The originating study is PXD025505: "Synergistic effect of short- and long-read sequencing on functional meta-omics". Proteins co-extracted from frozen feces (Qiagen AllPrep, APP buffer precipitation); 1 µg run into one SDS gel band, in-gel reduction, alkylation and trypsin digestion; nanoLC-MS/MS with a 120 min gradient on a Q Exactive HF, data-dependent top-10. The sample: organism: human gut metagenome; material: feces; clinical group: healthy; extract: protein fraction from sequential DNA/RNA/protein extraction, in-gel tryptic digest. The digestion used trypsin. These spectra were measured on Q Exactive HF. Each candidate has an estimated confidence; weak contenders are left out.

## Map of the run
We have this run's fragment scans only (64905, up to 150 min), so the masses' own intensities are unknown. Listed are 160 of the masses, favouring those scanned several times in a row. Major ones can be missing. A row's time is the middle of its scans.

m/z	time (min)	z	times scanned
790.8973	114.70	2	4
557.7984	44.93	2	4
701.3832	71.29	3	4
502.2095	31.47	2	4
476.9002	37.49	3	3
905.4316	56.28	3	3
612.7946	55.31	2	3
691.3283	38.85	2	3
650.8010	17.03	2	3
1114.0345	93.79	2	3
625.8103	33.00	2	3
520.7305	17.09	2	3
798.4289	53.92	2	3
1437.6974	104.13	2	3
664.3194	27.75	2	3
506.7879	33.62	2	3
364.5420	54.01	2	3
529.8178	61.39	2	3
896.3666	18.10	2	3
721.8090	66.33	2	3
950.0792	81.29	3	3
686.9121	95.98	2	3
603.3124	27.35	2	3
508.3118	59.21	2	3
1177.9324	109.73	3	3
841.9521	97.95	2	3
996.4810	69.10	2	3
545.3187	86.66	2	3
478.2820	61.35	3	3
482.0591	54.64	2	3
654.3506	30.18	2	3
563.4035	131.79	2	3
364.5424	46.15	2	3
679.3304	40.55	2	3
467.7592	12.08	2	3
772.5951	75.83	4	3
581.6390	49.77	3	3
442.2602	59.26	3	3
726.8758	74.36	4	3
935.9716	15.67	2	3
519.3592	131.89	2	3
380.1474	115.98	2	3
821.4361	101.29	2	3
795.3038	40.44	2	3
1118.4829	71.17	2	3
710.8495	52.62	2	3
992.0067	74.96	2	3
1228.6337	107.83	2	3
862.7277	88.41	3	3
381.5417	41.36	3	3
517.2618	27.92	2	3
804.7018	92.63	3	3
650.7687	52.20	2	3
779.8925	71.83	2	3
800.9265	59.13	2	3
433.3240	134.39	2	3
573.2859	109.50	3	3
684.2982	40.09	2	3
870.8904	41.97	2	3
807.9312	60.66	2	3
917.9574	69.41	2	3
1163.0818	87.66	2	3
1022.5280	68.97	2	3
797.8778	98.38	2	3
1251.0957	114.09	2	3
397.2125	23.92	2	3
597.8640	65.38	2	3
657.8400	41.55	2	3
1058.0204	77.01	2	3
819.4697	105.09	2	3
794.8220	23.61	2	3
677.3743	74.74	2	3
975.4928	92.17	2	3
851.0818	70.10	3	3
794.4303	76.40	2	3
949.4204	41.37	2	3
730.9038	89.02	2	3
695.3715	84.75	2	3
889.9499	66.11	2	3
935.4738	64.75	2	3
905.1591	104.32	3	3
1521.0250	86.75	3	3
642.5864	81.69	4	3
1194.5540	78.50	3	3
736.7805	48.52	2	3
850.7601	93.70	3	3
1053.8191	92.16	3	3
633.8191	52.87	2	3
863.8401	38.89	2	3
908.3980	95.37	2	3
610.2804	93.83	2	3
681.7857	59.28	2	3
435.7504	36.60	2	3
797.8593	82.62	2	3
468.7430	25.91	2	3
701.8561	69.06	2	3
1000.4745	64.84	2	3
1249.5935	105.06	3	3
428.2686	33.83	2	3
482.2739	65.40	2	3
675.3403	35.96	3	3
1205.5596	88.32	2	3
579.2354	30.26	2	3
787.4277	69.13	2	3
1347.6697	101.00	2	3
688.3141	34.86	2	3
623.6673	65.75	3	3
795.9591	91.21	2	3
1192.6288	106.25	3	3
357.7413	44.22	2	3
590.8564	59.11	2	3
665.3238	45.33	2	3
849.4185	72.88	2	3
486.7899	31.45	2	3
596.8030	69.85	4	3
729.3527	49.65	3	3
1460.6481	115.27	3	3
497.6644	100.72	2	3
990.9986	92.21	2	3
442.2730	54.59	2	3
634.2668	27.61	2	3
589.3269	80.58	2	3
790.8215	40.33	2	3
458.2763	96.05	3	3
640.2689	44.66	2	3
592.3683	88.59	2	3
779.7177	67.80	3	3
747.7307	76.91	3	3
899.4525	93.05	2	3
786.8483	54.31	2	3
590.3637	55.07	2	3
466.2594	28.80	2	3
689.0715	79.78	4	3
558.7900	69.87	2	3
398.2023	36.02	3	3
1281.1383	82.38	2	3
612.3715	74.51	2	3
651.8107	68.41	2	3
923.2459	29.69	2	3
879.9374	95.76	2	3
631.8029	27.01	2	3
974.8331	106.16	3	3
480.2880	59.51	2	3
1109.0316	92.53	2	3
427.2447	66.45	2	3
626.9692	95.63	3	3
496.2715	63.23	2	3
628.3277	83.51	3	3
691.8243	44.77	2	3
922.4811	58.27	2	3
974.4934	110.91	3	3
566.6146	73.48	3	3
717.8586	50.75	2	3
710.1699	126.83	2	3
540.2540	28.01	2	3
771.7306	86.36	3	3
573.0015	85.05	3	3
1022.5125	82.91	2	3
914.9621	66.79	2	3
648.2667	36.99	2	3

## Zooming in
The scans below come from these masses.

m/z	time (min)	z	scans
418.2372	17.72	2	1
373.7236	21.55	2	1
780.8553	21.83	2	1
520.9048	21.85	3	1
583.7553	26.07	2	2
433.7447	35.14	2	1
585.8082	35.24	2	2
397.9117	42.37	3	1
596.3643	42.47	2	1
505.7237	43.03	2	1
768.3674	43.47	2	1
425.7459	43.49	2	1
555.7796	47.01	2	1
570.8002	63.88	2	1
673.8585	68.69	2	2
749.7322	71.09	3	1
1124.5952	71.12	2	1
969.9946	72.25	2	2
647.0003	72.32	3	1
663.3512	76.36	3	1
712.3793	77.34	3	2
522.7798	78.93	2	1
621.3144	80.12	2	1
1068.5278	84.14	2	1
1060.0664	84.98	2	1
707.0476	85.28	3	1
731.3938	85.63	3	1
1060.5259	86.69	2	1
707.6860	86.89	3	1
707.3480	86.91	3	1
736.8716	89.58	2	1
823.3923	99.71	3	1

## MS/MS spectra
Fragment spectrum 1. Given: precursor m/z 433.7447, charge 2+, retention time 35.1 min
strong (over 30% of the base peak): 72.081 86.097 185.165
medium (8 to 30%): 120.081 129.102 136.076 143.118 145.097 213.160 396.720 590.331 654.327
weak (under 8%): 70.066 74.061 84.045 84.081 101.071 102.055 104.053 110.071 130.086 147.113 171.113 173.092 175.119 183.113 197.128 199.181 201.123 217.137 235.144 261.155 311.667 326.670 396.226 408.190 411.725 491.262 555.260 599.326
Suggested sequence: LVVFM(ox)NK
Confidence: low, 50%
Lower-ranked matches: IVVFM(ox)NK - low, 50%
Fragment matches, taking the likeliest candidate: y1 = 147.113, y2 = 261.155, y3 = 408.190, y4 = 555.260, y5 = 654.327, b2 = 213.160, y1-H2O = 129.102, y1-NH3 = 130.086, y4-CH4SO = 491.262, y5-CH4SO = 590.331, a2 = 185.165, imm. V = 72.081, imm. K-NH3 = 84.081, imm. L/I = 86.097, imm. M = 104.053, imm. F = 120.081

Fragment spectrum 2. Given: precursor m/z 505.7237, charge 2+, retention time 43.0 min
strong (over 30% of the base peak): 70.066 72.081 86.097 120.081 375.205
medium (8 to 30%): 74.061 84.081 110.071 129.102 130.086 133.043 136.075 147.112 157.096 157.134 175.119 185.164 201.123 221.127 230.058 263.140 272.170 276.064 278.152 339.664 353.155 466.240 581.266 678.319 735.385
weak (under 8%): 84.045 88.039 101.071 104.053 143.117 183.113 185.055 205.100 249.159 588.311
Suggested sequence: C(cam)DFNVPMK
Confidence: very high, 99%
Fragment matches: y1 = 147.112, y2 = 278.152, y3 = 375.205, y5 = 588.311, y6 = 735.385, b2 = 276.064, y1-H2O = 129.102, y1-NH3 = 130.086, a1 = 133.043, imm. P = 70.066, imm. V = 72.081, imm. K-NH3 = 84.081, imm. D = 88.039, imm. M = 104.053, imm. F = 120.081

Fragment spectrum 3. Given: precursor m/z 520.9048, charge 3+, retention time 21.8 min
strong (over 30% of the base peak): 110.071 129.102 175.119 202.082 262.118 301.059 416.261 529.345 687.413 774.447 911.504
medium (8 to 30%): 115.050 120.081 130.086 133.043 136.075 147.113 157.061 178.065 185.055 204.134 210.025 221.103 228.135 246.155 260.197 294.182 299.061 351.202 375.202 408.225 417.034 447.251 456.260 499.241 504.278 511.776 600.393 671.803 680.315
Suggested sequence: SNC(cam)C(cam)QHSSALGLAR
Confidence: very high, 99%
Fragment matches: y1 = 175.119, y2 = 246.155, y4 = 416.261, y5 = 529.345, y7 = 687.413, y8 = 774.447, y9 = 911.504, y9(2+) = 456.260, y12(2+) = 680.315, b2 = 202.082, y9-H2O(2+) = 447.251, y10-NH3(2+) = 511.776, y12-NH3(2+) = 671.803, b2-NH3 = 185.055, imm. H = 110.071, imm. C(cam) = 133.043

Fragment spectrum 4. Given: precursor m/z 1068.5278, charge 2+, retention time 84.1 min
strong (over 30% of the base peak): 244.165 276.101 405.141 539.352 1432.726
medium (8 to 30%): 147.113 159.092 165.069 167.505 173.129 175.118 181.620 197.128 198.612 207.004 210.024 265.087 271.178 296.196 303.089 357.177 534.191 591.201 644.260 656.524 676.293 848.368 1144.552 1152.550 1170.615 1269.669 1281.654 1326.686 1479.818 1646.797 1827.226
Suggested sequence: M(ox)QEEGIYVTGFYYPVVPK
Confidence: high, 90%
Fragment matches: y1 = 147.113, y2 = 244.165, y5 = 539.352, y10 = 1170.615, y11 = 1269.669, y12 = 1432.726, b2 = 276.101, b3 = 405.141, b4 = 534.191, b5 = 591.201, int(PV) = 197.128, int(PVV) = 296.196

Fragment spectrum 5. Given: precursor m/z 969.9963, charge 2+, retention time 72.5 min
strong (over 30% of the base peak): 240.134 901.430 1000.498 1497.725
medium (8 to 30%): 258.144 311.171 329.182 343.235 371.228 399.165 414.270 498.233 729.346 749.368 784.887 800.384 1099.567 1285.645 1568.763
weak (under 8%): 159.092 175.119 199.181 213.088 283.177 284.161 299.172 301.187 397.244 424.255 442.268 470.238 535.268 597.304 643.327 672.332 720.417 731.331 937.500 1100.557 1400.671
Suggested sequence: GSLIAPDWVVTAGHC(cam)ISR
Confidence: very high, 99%
Fragment matches: y1 = 175.119, y4 = 535.268, y6 = 729.346, y7 = 800.384, y8 = 901.430, y9 = 1000.498, y10 = 1099.567, y11 = 1285.645, y11(2+) = 643.327, y12 = 1400.671, y13 = 1497.725, y13(2+) = 749.368, y14 = 1568.763, y14(2+) = 784.887, b3 = 258.144, b4 = 371.228, b5 = 442.268, b3-H2O = 240.134, b5-H2O = 424.255, a4 = 343.235, a5 = 414.270, int(PD) = 213.088, int(VTAG) = 329.182, int(PDW) = 399.165, int(PDWV) = 498.233, int(PDWVV) = 597.304, imm. W = 159.092

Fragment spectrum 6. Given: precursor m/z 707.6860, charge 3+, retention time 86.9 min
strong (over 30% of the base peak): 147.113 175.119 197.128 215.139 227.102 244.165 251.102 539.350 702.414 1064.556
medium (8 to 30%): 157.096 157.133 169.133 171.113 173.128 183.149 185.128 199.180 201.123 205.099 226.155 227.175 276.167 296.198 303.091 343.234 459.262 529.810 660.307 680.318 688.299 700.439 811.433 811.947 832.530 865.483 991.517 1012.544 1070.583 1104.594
Suggested sequence: MQEEGIYVTGFYYPVVPK via the M+1 peak
Confidence: high, 90%
Fragment matches: y1 = 147.113, y2 = 244.165, y3 = 343.234, y5 = 539.350, y6 = 702.414, y7 = 865.483, y8 = 1012.544, b6 = 688.299, y2-H2O = 226.155, int(PVV) = 296.198, int(YPVV) = 459.262

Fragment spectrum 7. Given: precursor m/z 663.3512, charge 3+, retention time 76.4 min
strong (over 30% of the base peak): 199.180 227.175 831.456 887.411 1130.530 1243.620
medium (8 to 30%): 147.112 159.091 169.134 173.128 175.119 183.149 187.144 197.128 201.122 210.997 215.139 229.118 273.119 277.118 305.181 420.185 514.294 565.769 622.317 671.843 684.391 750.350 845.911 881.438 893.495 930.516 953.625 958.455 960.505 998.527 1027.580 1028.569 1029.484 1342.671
Suggested sequence: LIASNFVLTAAHC(cam)ISNTR
Confidence: very high, 99%
Fragment matches: y1 = 175.119, y6 = 750.350, y7 = 887.411, y8 = 958.455, y9 = 1029.484, y10 = 1130.530, y10(2+) = 565.769, y11 = 1243.620, y11(2+) = 622.317, y12 = 1342.671, y12(2+) = 671.843, y15(2+) = 845.911, y16(2+) = 881.438, b2 = 227.175, a2 = 199.180, int(IS-CO) = 173.128, int(LT-CO) = 187.144, int(LT-H2O) = 197.128, int(IS) = 201.122, int(LT) = 215.139, int(ASN) = 273.119, int(ASNF) = 420.185

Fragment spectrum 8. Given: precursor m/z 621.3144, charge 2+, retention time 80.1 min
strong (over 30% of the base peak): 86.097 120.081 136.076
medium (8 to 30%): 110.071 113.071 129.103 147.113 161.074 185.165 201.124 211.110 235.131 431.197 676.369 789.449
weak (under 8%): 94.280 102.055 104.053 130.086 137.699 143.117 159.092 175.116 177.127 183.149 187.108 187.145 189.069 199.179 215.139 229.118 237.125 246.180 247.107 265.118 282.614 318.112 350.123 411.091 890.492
Suggested sequence: GMYTLMADIVK
Confidence: high, 85%
Lower-ranked matches: none of these - very low, 15%
Fragment matches: y1 = 147.113, y2 = 246.180, y6 = 676.369, y7 = 789.449, y8 = 890.492, b2 = 189.069, y1-H2O = 129.103, y1-NH3 = 130.086, a2 = 161.074, int(TL-CO) = 187.145, int(DI-CO) = 201.124, int(TL) = 215.139, int(DI) = 229.118, int(YT-H2O) = 247.107, int(YT) = 265.118, int(MAD) = 318.112, int(LMAD) = 431.197, imm. L/I = 86.097, imm. M = 104.053, imm. Y = 136.076

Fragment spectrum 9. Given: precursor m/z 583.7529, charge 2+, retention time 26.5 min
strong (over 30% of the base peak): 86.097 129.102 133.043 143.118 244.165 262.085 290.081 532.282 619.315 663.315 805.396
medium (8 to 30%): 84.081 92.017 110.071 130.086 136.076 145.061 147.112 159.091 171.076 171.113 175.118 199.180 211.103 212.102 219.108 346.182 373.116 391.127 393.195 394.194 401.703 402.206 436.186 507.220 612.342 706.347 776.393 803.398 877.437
Suggested sequence: GSGC(cam)WSSVGNR
Confidence: very high, 99%
Fragment matches: y1 = 175.118, y3 = 346.182, y5 = 532.282, y6 = 619.315, y7 = 805.396, b2 = 145.061, y7-H2O(2+) = 394.194, imm. C(cam) = 133.043, imm. W = 159.091

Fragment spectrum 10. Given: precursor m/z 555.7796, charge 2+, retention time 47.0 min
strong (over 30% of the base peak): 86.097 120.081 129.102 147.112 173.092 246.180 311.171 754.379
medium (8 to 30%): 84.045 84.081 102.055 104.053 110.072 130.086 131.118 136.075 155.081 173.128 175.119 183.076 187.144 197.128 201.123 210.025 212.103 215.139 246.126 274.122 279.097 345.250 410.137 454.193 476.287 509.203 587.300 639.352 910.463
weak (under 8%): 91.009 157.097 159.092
Suggested sequence: EAGVDYMVVK
Confidence: very high, 99%
Fragment matches: y1 = 147.112, y2 = 246.180, y3 = 345.250, y4 = 476.287, y5 = 639.352, y6 = 754.379, y8 = 910.463, y1-H2O = 129.102, y1-NH3 = 130.086, b2-H2O = 183.076, b5-H2O = 454.193, a1 = 102.055, a2 = 173.092, int(DYM) = 410.137, int(VDYM) = 509.203, imm. E-H2O = 84.045, imm. K-NH3 = 84.081, imm. M = 104.053, imm. Y = 136.075

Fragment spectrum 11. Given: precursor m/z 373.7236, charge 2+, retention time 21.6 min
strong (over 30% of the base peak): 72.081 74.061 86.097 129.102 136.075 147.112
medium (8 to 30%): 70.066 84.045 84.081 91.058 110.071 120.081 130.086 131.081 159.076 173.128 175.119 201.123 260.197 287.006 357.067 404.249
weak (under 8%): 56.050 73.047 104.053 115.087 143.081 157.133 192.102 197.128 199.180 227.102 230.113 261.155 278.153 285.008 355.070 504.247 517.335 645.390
Suggested sequence: TGAIGSLK
Confidence: high, 90%
Fragment matches: y1 = 147.112, y2 = 260.197, y4 = 404.249, y5 = 517.335, y7 = 645.390, b2 = 159.076, b3 = 230.113, y1-H2O = 129.102, y1-NH3 = 130.086, a1 = 74.061, a2 = 131.081, int(SL-CO) = 173.128, int(SL) = 201.123, imm. K-NH3 = 84.081, imm. L/I = 86.097

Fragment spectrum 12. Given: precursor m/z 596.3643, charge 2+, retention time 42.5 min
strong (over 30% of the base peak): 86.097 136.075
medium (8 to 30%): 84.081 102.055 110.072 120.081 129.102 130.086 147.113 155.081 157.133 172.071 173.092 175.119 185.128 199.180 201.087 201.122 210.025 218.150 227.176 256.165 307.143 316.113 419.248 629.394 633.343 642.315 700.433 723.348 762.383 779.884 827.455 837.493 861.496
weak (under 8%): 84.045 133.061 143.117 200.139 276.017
Suggested sequence: IAAVHAIANLAK
Confidence: very high, 99%
Fragment matches: y1 = 147.113, y2 = 218.150, y6 = 629.394, y7 = 700.433, y8 = 837.493, y8(2+) = 419.248, b2 = 185.128, b3 = 256.165, b9 = 861.496, y1-H2O = 129.102, y1-NH3 = 130.086, y2-H2O = 200.139, y2-NH3 = 201.122, a2 = 157.133, imm. K-NH3 = 84.081, imm. L/I = 86.097, imm. H = 110.072

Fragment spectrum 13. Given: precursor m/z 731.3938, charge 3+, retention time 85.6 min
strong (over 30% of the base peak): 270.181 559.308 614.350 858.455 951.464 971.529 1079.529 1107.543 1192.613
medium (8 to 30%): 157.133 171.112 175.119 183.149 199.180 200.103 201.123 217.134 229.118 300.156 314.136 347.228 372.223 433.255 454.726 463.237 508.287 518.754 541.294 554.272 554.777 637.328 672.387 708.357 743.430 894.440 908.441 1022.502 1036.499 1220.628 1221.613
Suggested sequence: LYRPFC(cam)AQALIDAIPESVK via the M+1 peak
Confidence: very high, 99%
Fragment matches: y5 = 559.308, y6 = 672.387, y7 = 743.430, y7(2+) = 372.223, y8 = 858.455, y9 = 971.529, b3 = 433.255, b3(2+) = 217.134, b7 = 908.441, b7(2+) = 454.726, b8 = 1036.499, b8(2+) = 518.754, b9 = 1107.543, b9(2+) = 554.272, b10 = 1220.628, y5-H2O = 541.294, int(AQ) = 200.103, int(ID-CO) = 201.123, int(ID) = 229.118, int(IDA) = 300.156, int(PES) = 314.136, b9(2+) 13C = 554.777

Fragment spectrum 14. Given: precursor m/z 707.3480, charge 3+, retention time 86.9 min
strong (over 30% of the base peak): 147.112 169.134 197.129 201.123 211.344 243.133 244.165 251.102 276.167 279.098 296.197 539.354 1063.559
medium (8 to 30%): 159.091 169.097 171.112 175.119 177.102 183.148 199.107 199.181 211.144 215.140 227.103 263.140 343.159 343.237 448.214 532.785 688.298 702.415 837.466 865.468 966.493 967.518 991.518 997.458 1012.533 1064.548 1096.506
Against scan 4, the neutral mass is about 16.02 Da lighter. Recurring here: that scan's y1, y2 and y5.
Suggested sequence: MQEEGIYVTGFYYPVVPK
Confidence: high, 90%
Fragment matches: y1 = 147.112, y2 = 244.165, y3 = 343.237, y5 = 539.354, y6 = 702.415, y7 = 865.468, y8 = 1012.533, b6 = 688.298, int(PVV) = 296.197

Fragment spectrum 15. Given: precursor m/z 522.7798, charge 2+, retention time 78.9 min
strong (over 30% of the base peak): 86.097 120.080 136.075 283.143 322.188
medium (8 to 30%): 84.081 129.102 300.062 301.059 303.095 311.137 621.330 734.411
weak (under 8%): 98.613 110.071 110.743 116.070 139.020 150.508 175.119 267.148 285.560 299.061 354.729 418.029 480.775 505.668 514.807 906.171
Suggested sequence: YFILADFR
Confidence: high, 95%
Fragment matches: y1 = 175.119, y2 = 322.188, y5 = 621.330, y6 = 734.411, b2 = 311.137, a2 = 283.143, imm. L/I = 86.097, imm. F = 120.080, imm. Y = 136.075

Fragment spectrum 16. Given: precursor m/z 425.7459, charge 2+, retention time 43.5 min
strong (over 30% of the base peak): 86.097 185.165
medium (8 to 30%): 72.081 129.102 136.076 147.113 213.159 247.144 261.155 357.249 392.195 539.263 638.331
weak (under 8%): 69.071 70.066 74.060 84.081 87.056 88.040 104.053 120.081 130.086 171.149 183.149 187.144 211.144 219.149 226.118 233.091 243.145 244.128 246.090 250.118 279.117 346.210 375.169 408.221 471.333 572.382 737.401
Suggested sequence: LVVFMNK
Confidence: low, 50%
Lower-ranked matches: IVVFMNK - low, 50%
Fragment matches, taking the likeliest candidate: y1 = 147.113, y2 = 261.155, y3 = 392.195, y4 = 539.263, y5 = 638.331, y6 = 737.401, b2 = 213.159, y1-H2O = 129.102, y1-NH3 = 130.086, y2-H2O = 243.145, y2-NH3 = 244.128, y3-NH3 = 375.169, a2 = 185.165, int(VF-CO) = 219.149, int(MN) = 246.090, int(VF) = 247.144, int(FM) = 279.117, int(VVF) = 346.210, imm. V = 72.081, imm. K-NH3 = 84.081, imm. L/I = 86.097, imm. N = 87.056, imm. M = 104.053, imm. F = 120.081

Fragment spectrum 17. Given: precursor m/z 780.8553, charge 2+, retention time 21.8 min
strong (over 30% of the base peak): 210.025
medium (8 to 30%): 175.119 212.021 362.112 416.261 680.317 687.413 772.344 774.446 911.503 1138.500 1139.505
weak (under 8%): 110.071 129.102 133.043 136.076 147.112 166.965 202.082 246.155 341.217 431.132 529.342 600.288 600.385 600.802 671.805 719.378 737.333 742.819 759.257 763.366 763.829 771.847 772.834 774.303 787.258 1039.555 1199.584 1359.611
Same neutral mass as scan 3, in a different charge state and at about the same time. Shared peaks include scan 3's y1, y2, y4, y5, y7, y8, y9 and y12(2+).
Suggested sequence: SNC(cam)C(cam)QHSSALGLAR
Confidence: very high, 99%
Fragment matches: y1 = 175.119, y2 = 246.155, y4 = 416.261, y5 = 529.342, y6 = 600.385, y7 = 687.413, y8 = 774.446, y9 = 911.503, y10 = 1039.555, y11 = 1199.584, y12 = 1359.611, y12(2+) = 680.317, y13(2+) = 737.333, b2 = 202.082, b3 = 362.112, b6 = 787.258, y12-NH3(2+) = 671.805, precursor-H2O(2+) = 771.847, precursor-NH3(2+) = 772.344, imm. H = 110.071, imm. C(cam) = 133.043

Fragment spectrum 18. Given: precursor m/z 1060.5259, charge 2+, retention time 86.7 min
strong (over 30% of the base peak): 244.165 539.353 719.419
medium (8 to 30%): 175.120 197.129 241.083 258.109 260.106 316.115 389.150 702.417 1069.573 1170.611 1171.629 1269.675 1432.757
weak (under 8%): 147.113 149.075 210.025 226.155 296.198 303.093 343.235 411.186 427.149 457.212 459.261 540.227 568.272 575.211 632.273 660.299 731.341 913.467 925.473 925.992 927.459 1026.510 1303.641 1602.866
The same neutral mass as scan 14, at another charge and at about the same time. Shared peaks include scan 14's y1, y2, y3, y5 and y6.
Suggested sequence: MQEEGIYVTGFYYPVVPK
Confidence: very high, 99%
Fragment matches: y1 = 147.113, y2 = 244.165, y3 = 343.235, y5 = 539.353, y6 = 702.417, y9 = 1069.573, y10 = 1170.611, y11 = 1269.675, y12 = 1432.757, y14 = 1602.866, b2 = 260.106, b3 = 389.150, b5 = 575.211, y2-H2O = 226.155, int(PV) = 197.129, int(QE) = 258.109, int(PVV) = 296.198, int(EEG) = 316.115, int(YPVV) = 459.261

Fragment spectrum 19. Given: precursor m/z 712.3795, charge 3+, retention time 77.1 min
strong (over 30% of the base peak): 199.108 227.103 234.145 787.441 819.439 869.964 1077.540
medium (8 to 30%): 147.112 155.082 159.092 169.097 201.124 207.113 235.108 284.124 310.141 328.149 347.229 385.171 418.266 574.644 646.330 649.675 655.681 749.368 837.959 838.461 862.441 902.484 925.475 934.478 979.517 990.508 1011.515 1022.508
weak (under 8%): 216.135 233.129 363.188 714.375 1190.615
Suggested sequence: LGPETPLAM(ox)DRFPYLALSK
Confidence: very high, 99%
Fragment matches: y1 = 147.112, y2 = 234.145, y3 = 347.229, y4 = 418.266, y12(2+) = 714.375, y14(2+) = 819.439, y15(2+) = 869.964, y16(2+) = 934.478, y17(3+) = 655.681, y18(2+) = 1011.515, y2-H2O = 216.135, y4-NH3(2+) = 201.124, y14-CH4SO(2+) = 787.441, y15-CH4SO(2+) = 837.959, y16-CH4SO(2+) = 902.484, y16-H2O(2+) = 925.475, y18-CH4SO(2+) = 979.517, int(GPE) = 284.124, int(PET-H2O) = 310.141, int(PET) = 328.149, int(GPET) = 385.171, y15-CH4SO(2+) 13C = 838.461

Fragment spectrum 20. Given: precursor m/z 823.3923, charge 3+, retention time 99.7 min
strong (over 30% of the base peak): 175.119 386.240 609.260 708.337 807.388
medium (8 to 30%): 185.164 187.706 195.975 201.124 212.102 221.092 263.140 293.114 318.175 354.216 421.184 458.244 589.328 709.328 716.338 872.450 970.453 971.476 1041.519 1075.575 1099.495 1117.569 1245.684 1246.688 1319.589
Suggested sequence: IVMNIGSAAAGYGYEYVVSTMDR via the M+1 peak
Confidence: high, 90%
Fragment matches: y1 = 175.119, y3 = 421.184, y5 = 609.260, y6 = 708.337, y7 = 807.388, y8 = 970.453, y9 = 1099.495, y11 = 1319.589, b4 = 458.244, a2 = 185.164, int(GY) = 221.092, int(YV) = 263.140, int(YE) = 293.114

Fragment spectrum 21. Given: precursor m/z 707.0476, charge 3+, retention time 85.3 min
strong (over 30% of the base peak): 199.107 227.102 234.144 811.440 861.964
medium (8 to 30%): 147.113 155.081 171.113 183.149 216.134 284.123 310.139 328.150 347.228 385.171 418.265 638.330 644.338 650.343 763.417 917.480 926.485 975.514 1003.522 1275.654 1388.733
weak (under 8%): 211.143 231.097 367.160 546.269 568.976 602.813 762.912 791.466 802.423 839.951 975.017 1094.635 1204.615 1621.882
Relative to scan 19, this peptide measures about 16.00 Da lighter. Recurring here: that scan's y1, y2, y3 and y4. Moved by the same mass, divided by the ion's charge: that scan's y14(2+) to 811.440, y15(2+) to 861.964, y16(2+) to 926.485, y17(3+) to 650.343, y18(2+) to 1003.522.
Suggested sequence: LGPETPLAMDRFPYLALSK
Confidence: very high, 99%
Fragment matches: y1 = 147.113, y2 = 234.144, y3 = 347.228, y4 = 418.265, y7 = 791.466, y9 = 1094.635, y13(2+) = 762.912, y14 = 1621.882, y14(2+) = 811.440, y15(2+) = 861.964, y16(2+) = 926.485, y17(2+) = 975.017, y17(3+) = 650.343, y18(2+) = 1003.522, b2 = 171.113, y2-H2O = 216.134, y16-H2O(2+) = 917.480, int(GP) = 155.081, int(PL-CO) = 183.149, int(TP) = 199.107, int(PL) = 211.143, int(PE) = 227.102, int(ET) = 231.097, int(GPE) = 284.123, int(PET-H2O) = 310.139, int(PET) = 328.150, int(GPET) = 385.171, y13(2+) 13C = 763.417, y17(2+) 13C = 975.514

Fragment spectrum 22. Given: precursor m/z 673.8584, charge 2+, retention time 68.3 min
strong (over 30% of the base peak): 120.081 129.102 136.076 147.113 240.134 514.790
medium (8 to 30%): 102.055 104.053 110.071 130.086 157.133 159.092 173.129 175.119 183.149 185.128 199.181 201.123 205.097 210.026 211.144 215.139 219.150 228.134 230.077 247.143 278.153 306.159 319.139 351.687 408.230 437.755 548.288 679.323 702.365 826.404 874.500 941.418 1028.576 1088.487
Suggested sequence: unidentified

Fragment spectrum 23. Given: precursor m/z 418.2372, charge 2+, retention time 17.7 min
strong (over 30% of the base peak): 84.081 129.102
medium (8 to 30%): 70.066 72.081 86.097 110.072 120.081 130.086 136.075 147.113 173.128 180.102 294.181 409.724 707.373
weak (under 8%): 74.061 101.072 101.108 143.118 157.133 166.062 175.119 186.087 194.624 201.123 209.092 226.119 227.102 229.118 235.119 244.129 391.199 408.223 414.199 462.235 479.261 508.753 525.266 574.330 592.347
Suggested sequence: KDIANFK
Confidence: very high, 98%
Fragment matches: y1 = 147.113, y2 = 294.181, y3 = 408.223, y4 = 479.261, y5 = 592.347, y6 = 707.373, b2 = 244.129, y1-H2O = 129.102, y1-NH3 = 130.086, y3-NH3 = 391.199, y4-NH3 = 462.235, b2-H2O = 226.119, b2-NH3 = 227.102, b5-NH3 = 525.266, a1 = 101.108, precursor-NH3(2+) = 409.724, int(DIAN) = 414.199, imm. K-NH3 = 84.081, imm. L/I = 86.097, imm. F = 120.081

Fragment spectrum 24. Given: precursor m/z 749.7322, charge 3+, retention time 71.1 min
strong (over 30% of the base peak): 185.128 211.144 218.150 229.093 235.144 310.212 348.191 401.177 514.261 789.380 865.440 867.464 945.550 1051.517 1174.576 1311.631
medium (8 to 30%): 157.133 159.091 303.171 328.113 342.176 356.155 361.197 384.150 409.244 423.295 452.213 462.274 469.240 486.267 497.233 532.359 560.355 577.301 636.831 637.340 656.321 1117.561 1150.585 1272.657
Suggested sequence: ATNNIPLVLHGGTGIPDDMIAK
Confidence: high, 90%
Fragment matches: y2 = 218.150, y4 = 462.274, y5 = 577.301, y7 = 789.380, y11 = 1117.561, y12 = 1174.576, y13 = 1311.631, y13(2+) = 656.321, y17(2+) = 867.464, b4 = 401.177, b5 = 514.261, b4-NH3 = 384.150, b5-NH3 = 497.233, a5 = 486.267, int(PLV) = 310.212, int(PDD) = 328.113, int(NNI) = 342.176, int(IPLV) = 423.295, int(PLVLH) = 560.355
Apparently also in the isolation window: LAYVWNNDIYVK/2 at m/z 749.39, with b2 = 185.128, b3 = 348.191, y3 = 409.244, y7 = 865.440, y8 = 1051.517, y9 = 1150.585

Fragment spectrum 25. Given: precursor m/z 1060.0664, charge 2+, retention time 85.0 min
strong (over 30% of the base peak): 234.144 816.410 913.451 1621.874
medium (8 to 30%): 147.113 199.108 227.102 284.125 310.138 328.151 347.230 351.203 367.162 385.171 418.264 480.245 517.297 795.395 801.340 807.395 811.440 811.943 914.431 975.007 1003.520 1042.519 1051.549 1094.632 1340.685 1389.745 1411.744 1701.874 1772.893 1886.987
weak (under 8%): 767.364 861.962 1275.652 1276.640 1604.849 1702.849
The same neutral mass as scan 21, in a different charge state and at about the same time. Shared peaks include scan 21's y3, y4, y9, y14, y14(2+), y15(2+), y17(2+) and y18(2+).
Suggested sequence: LGPETPLAMDRFPYLALSK
Confidence: very high, 99%
Fragment matches: y1 = 147.113, y2 = 234.144, y3 = 347.230, y4 = 418.264, y9 = 1094.632, y11 = 1340.685, y12 = 1411.744, y14 = 1621.874, y14(2+) = 811.440, y15(2+) = 861.962, y17(2+) = 975.007, y18(2+) = 1003.520, b15 = 1701.874, b16 = 1772.893, y14-NH3 = 1604.849, b5-H2O = 480.245, precursor-NH3(2+) = 1051.549, int(TP) = 199.108, int(PE) = 227.102, int(GPE) = 284.125, int(PET-H2O) = 310.138, int(PET) = 328.151, int(GPET) = 385.171, y14(2+) 13C = 811.943

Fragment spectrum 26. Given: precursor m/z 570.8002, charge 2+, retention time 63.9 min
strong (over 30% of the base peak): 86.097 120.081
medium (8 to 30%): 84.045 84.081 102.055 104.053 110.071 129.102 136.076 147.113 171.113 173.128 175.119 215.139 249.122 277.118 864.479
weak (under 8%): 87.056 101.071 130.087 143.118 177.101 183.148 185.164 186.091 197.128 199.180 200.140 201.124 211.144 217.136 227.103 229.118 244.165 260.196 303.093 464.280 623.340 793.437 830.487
Suggested sequence: FEAGISFIEK
Confidence: moderate, 65%
Lower-ranked matches: none of these - very low, 35%
Fragment matches: y1 = 147.113, y5 = 623.340, y7 = 793.437, y8 = 864.479, b2 = 277.118, y1-H2O = 129.102, y1-NH3 = 130.087, a2 = 249.122, int(GI-CO) = 143.118, int(GI) = 171.113, int(IS-CO) = 173.128, int(IS) = 201.124, imm. E-H2O = 84.045, imm. K-NH3 = 84.081, imm. L/I = 86.097, imm. E = 102.055, imm. F = 120.081

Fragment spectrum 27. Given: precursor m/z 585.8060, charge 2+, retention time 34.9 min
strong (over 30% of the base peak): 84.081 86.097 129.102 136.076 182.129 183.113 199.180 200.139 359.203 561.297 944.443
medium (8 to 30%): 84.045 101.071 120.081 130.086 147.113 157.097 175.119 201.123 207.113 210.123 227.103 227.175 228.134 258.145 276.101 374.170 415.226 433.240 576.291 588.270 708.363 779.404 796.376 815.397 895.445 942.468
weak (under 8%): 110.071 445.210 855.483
Suggested sequence: QVYAFGAGTQK via the M+1 peak
Confidence: very high, 99%
Fragment matches: y1 = 147.113, y4 = 433.240, y6 = 561.297, y7 = 708.363, y8 = 779.404, y9 = 942.468, b2 = 228.134, y1-H2O = 129.102, y1-NH3 = 130.086, y2-NH3 = 258.145, y4-H2O = 415.226, b2-H2O = 210.123, b3-NH3 = 374.170, b4-NH3 = 445.210, a1 = 101.071, a2 = 200.139, precursor-H2O(2+) = 576.291, imm. Q-NH3 = 84.045, imm. K-NH3 = 84.081, imm. F = 120.081, imm. Y = 136.076

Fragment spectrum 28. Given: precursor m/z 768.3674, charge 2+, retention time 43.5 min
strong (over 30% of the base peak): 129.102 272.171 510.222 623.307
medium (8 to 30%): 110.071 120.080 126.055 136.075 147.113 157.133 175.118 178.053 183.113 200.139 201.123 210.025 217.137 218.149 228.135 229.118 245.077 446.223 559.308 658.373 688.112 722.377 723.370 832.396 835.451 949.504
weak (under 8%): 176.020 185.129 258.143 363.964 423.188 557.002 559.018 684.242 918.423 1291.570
Suggested sequence: IDEDNNLVISM(ox)EK
Confidence: very high, 99%
Fragment matches: y1 = 147.113, y3 = 423.188, y4 = 510.222, y5 = 623.307, y6 = 722.377, y7 = 835.451, y8 = 949.504, b2 = 229.118, y1-H2O = 129.102, y2-H2O = 258.143, y4-CH4SO = 446.223, y5-CH4SO = 559.308, y6-CH4SO = 658.373, b6-NH3 = 684.242, a2 = 201.123

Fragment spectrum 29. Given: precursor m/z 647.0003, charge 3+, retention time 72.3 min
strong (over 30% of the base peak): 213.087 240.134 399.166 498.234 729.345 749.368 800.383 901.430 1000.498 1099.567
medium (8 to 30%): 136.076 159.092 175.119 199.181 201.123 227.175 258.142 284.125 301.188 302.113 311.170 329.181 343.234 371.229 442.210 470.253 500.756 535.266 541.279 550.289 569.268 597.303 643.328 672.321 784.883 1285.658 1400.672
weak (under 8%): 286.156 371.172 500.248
Same neutral mass as scan 5, at another charge and at about the same time. Shared peaks include that scan's y8, y9, y10, y11, y11(2+), y12, y13(2+) and y14(2+).
Suggested sequence: GSLIAPDWVVTAGHC(cam)ISR
Confidence: very high, 99%
Fragment matches: y1 = 175.119, y4 = 535.266, y5 = 672.321, y6 = 729.345, y7 = 800.383, y8 = 901.430, y9 = 1000.498, y9(2+) = 500.756, y10 = 1099.567, y10(2+) = 550.289, y11 = 1285.658, y11(2+) = 643.328, y12 = 1400.672, y13(2+) = 749.368, y14(2+) = 784.883, b3 = 258.142, b4 = 371.229, y8-H2O(2+) = 442.210, y10-H2O(2+) = 541.279, b3-H2O = 240.134, a4 = 343.234, int(LI-CO) = 199.181, int(SL) = 201.123, int(PD) = 213.087, int(LI) = 227.175, int(APD) = 284.125, int(WV) = 286.156, int(DW) = 302.113, int(VTAG) = 329.181, int(PDW) = 399.166, int(PDWV) = 498.234, int(DWVV) = 500.248, int(PDWVV) = 597.303, imm. W = 159.092

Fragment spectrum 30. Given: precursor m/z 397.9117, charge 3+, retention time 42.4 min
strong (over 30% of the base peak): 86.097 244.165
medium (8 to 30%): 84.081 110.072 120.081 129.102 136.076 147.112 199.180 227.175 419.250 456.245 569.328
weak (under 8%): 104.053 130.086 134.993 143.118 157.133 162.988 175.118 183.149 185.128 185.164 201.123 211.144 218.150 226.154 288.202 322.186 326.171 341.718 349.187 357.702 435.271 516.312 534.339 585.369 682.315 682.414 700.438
Same neutral mass as scan 12, at another charge and at about the same time. Recurring here: scan 12's b2, y1, y2, y7 and y8(2+).
Suggested sequence: IAAVHAIANLAK
Confidence: very high, 99%
Fragment matches: y1 = 147.112, y2 = 218.150, y5 = 516.312, y7 = 700.438, y8(2+) = 419.250, b2 = 185.128, y1-H2O = 129.102, y1-NH3 = 130.086, y2-NH3 = 201.123, a2 = 157.133, int(HAI) = 322.186, imm. K-NH3 = 84.081, imm. L/I = 86.097, imm. H = 110.072

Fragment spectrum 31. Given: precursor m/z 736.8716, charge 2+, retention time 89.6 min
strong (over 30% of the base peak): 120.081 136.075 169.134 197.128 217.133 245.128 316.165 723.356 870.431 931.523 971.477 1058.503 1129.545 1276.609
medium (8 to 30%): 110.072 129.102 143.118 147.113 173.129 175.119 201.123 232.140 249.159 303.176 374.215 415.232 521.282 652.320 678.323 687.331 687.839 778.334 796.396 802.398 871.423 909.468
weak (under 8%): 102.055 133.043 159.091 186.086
Suggested sequence: VPFASTFAMFAAGR
Confidence: very high, 99%
Fragment matches: y1 = 175.119, y2 = 232.140, y3 = 303.176, y4 = 374.215, y5 = 521.282, y6 = 652.320, y7 = 723.356, y8 = 870.431, y9 = 971.477, y10 = 1058.503, y11 = 1129.545, y12 = 1276.609, y13(2+) = 687.331, b2 = 197.128, b4 = 415.232, y13-H2O(2+) = 678.323, a2 = 169.134, int(PF-CO) = 217.133, int(PF) = 245.128, int(PFA) = 316.165, imm. F = 120.081, y13(2+) 13C = 687.839

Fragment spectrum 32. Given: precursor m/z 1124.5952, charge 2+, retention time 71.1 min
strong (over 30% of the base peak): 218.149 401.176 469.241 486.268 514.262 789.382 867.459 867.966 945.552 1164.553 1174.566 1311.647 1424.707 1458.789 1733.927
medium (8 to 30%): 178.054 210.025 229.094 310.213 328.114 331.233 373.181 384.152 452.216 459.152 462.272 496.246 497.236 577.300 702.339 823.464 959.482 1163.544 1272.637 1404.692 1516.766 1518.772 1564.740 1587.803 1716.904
Suggested sequence: ATNNIPLVLHGGTGIPDDMIAK via the M+1 peak
Confidence: very high, 99%
Fragment matches: y2 = 218.149, y3 = 331.233, y4 = 462.272, y5 = 577.300, y7 = 789.382, y9 = 959.482, y12 = 1174.566, y13 = 1311.647, y14 = 1424.707, y17 = 1733.927, y17(2+) = 867.459, b4 = 401.176, b5 = 514.262, b8 = 823.464, b15 = 1458.789, y17-NH3 = 1716.904, b4-NH3 = 384.152, b5-H2O = 496.246, b5-NH3 = 497.236, a4 = 373.181, a5 = 486.268, int(NN) = 229.094, int(PLV) = 310.213, int(PDD) = 328.114, int(PDDM) = 459.152, y17(2+) 13C = 867.966

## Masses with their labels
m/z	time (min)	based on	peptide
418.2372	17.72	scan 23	KDIANFK
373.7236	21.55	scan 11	TGAIGSLK
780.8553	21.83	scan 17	SNC(cam)C(cam)QHSSALGLAR
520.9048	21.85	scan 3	SNC(cam)C(cam)QHSSALGLAR
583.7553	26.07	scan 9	GSGC(cam)WSSVGNR
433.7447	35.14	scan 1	LVVFM(ox)NK (I or L uncertain)
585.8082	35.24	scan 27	QVYAFGAGTQK via the M+1 peak
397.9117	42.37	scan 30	IAAVHAIANLAK
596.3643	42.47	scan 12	IAAVHAIANLAK
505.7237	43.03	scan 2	C(cam)DFNVPMK
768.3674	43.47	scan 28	IDEDNNLVISM(ox)EK
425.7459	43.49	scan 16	LVVFMNK (I or L uncertain)
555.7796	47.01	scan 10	EAGVDYMVVK
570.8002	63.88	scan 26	FEAGISFIEK (uncertain)
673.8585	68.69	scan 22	unknown
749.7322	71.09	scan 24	ATNNIPLVLHGGTGIPDDMIAK
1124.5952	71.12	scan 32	ATNNIPLVLHGGTGIPDDMIAK via the M+1 peak
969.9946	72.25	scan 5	GSLIAPDWVVTAGHC(cam)ISR
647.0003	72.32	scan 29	GSLIAPDWVVTAGHC(cam)ISR
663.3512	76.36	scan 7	LIASNFVLTAAHC(cam)ISNTR
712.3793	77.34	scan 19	LGPETPLAM(ox)DRFPYLALSK
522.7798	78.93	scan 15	YFILADFR
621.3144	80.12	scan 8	GMYTLMADIVK
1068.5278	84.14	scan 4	M(ox)QEEGIYVTGFYYPVVPK
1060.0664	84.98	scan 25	LGPETPLAMDRFPYLALSK
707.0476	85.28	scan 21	LGPETPLAMDRFPYLALSK
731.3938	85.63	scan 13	LYRPFC(cam)AQALIDAIPESVK via the M+1 peak
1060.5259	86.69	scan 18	MQEEGIYVTGFYYPVVPK
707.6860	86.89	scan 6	MQEEGIYVTGFYYPVVPK via the M+1 peak
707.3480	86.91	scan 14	MQEEGIYVTGFYYPVVPK
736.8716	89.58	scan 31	VPFASTFAMFAAGR
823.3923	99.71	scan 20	IVMNIGSAAAGYGYEYVVSTMDR via the M+1 peak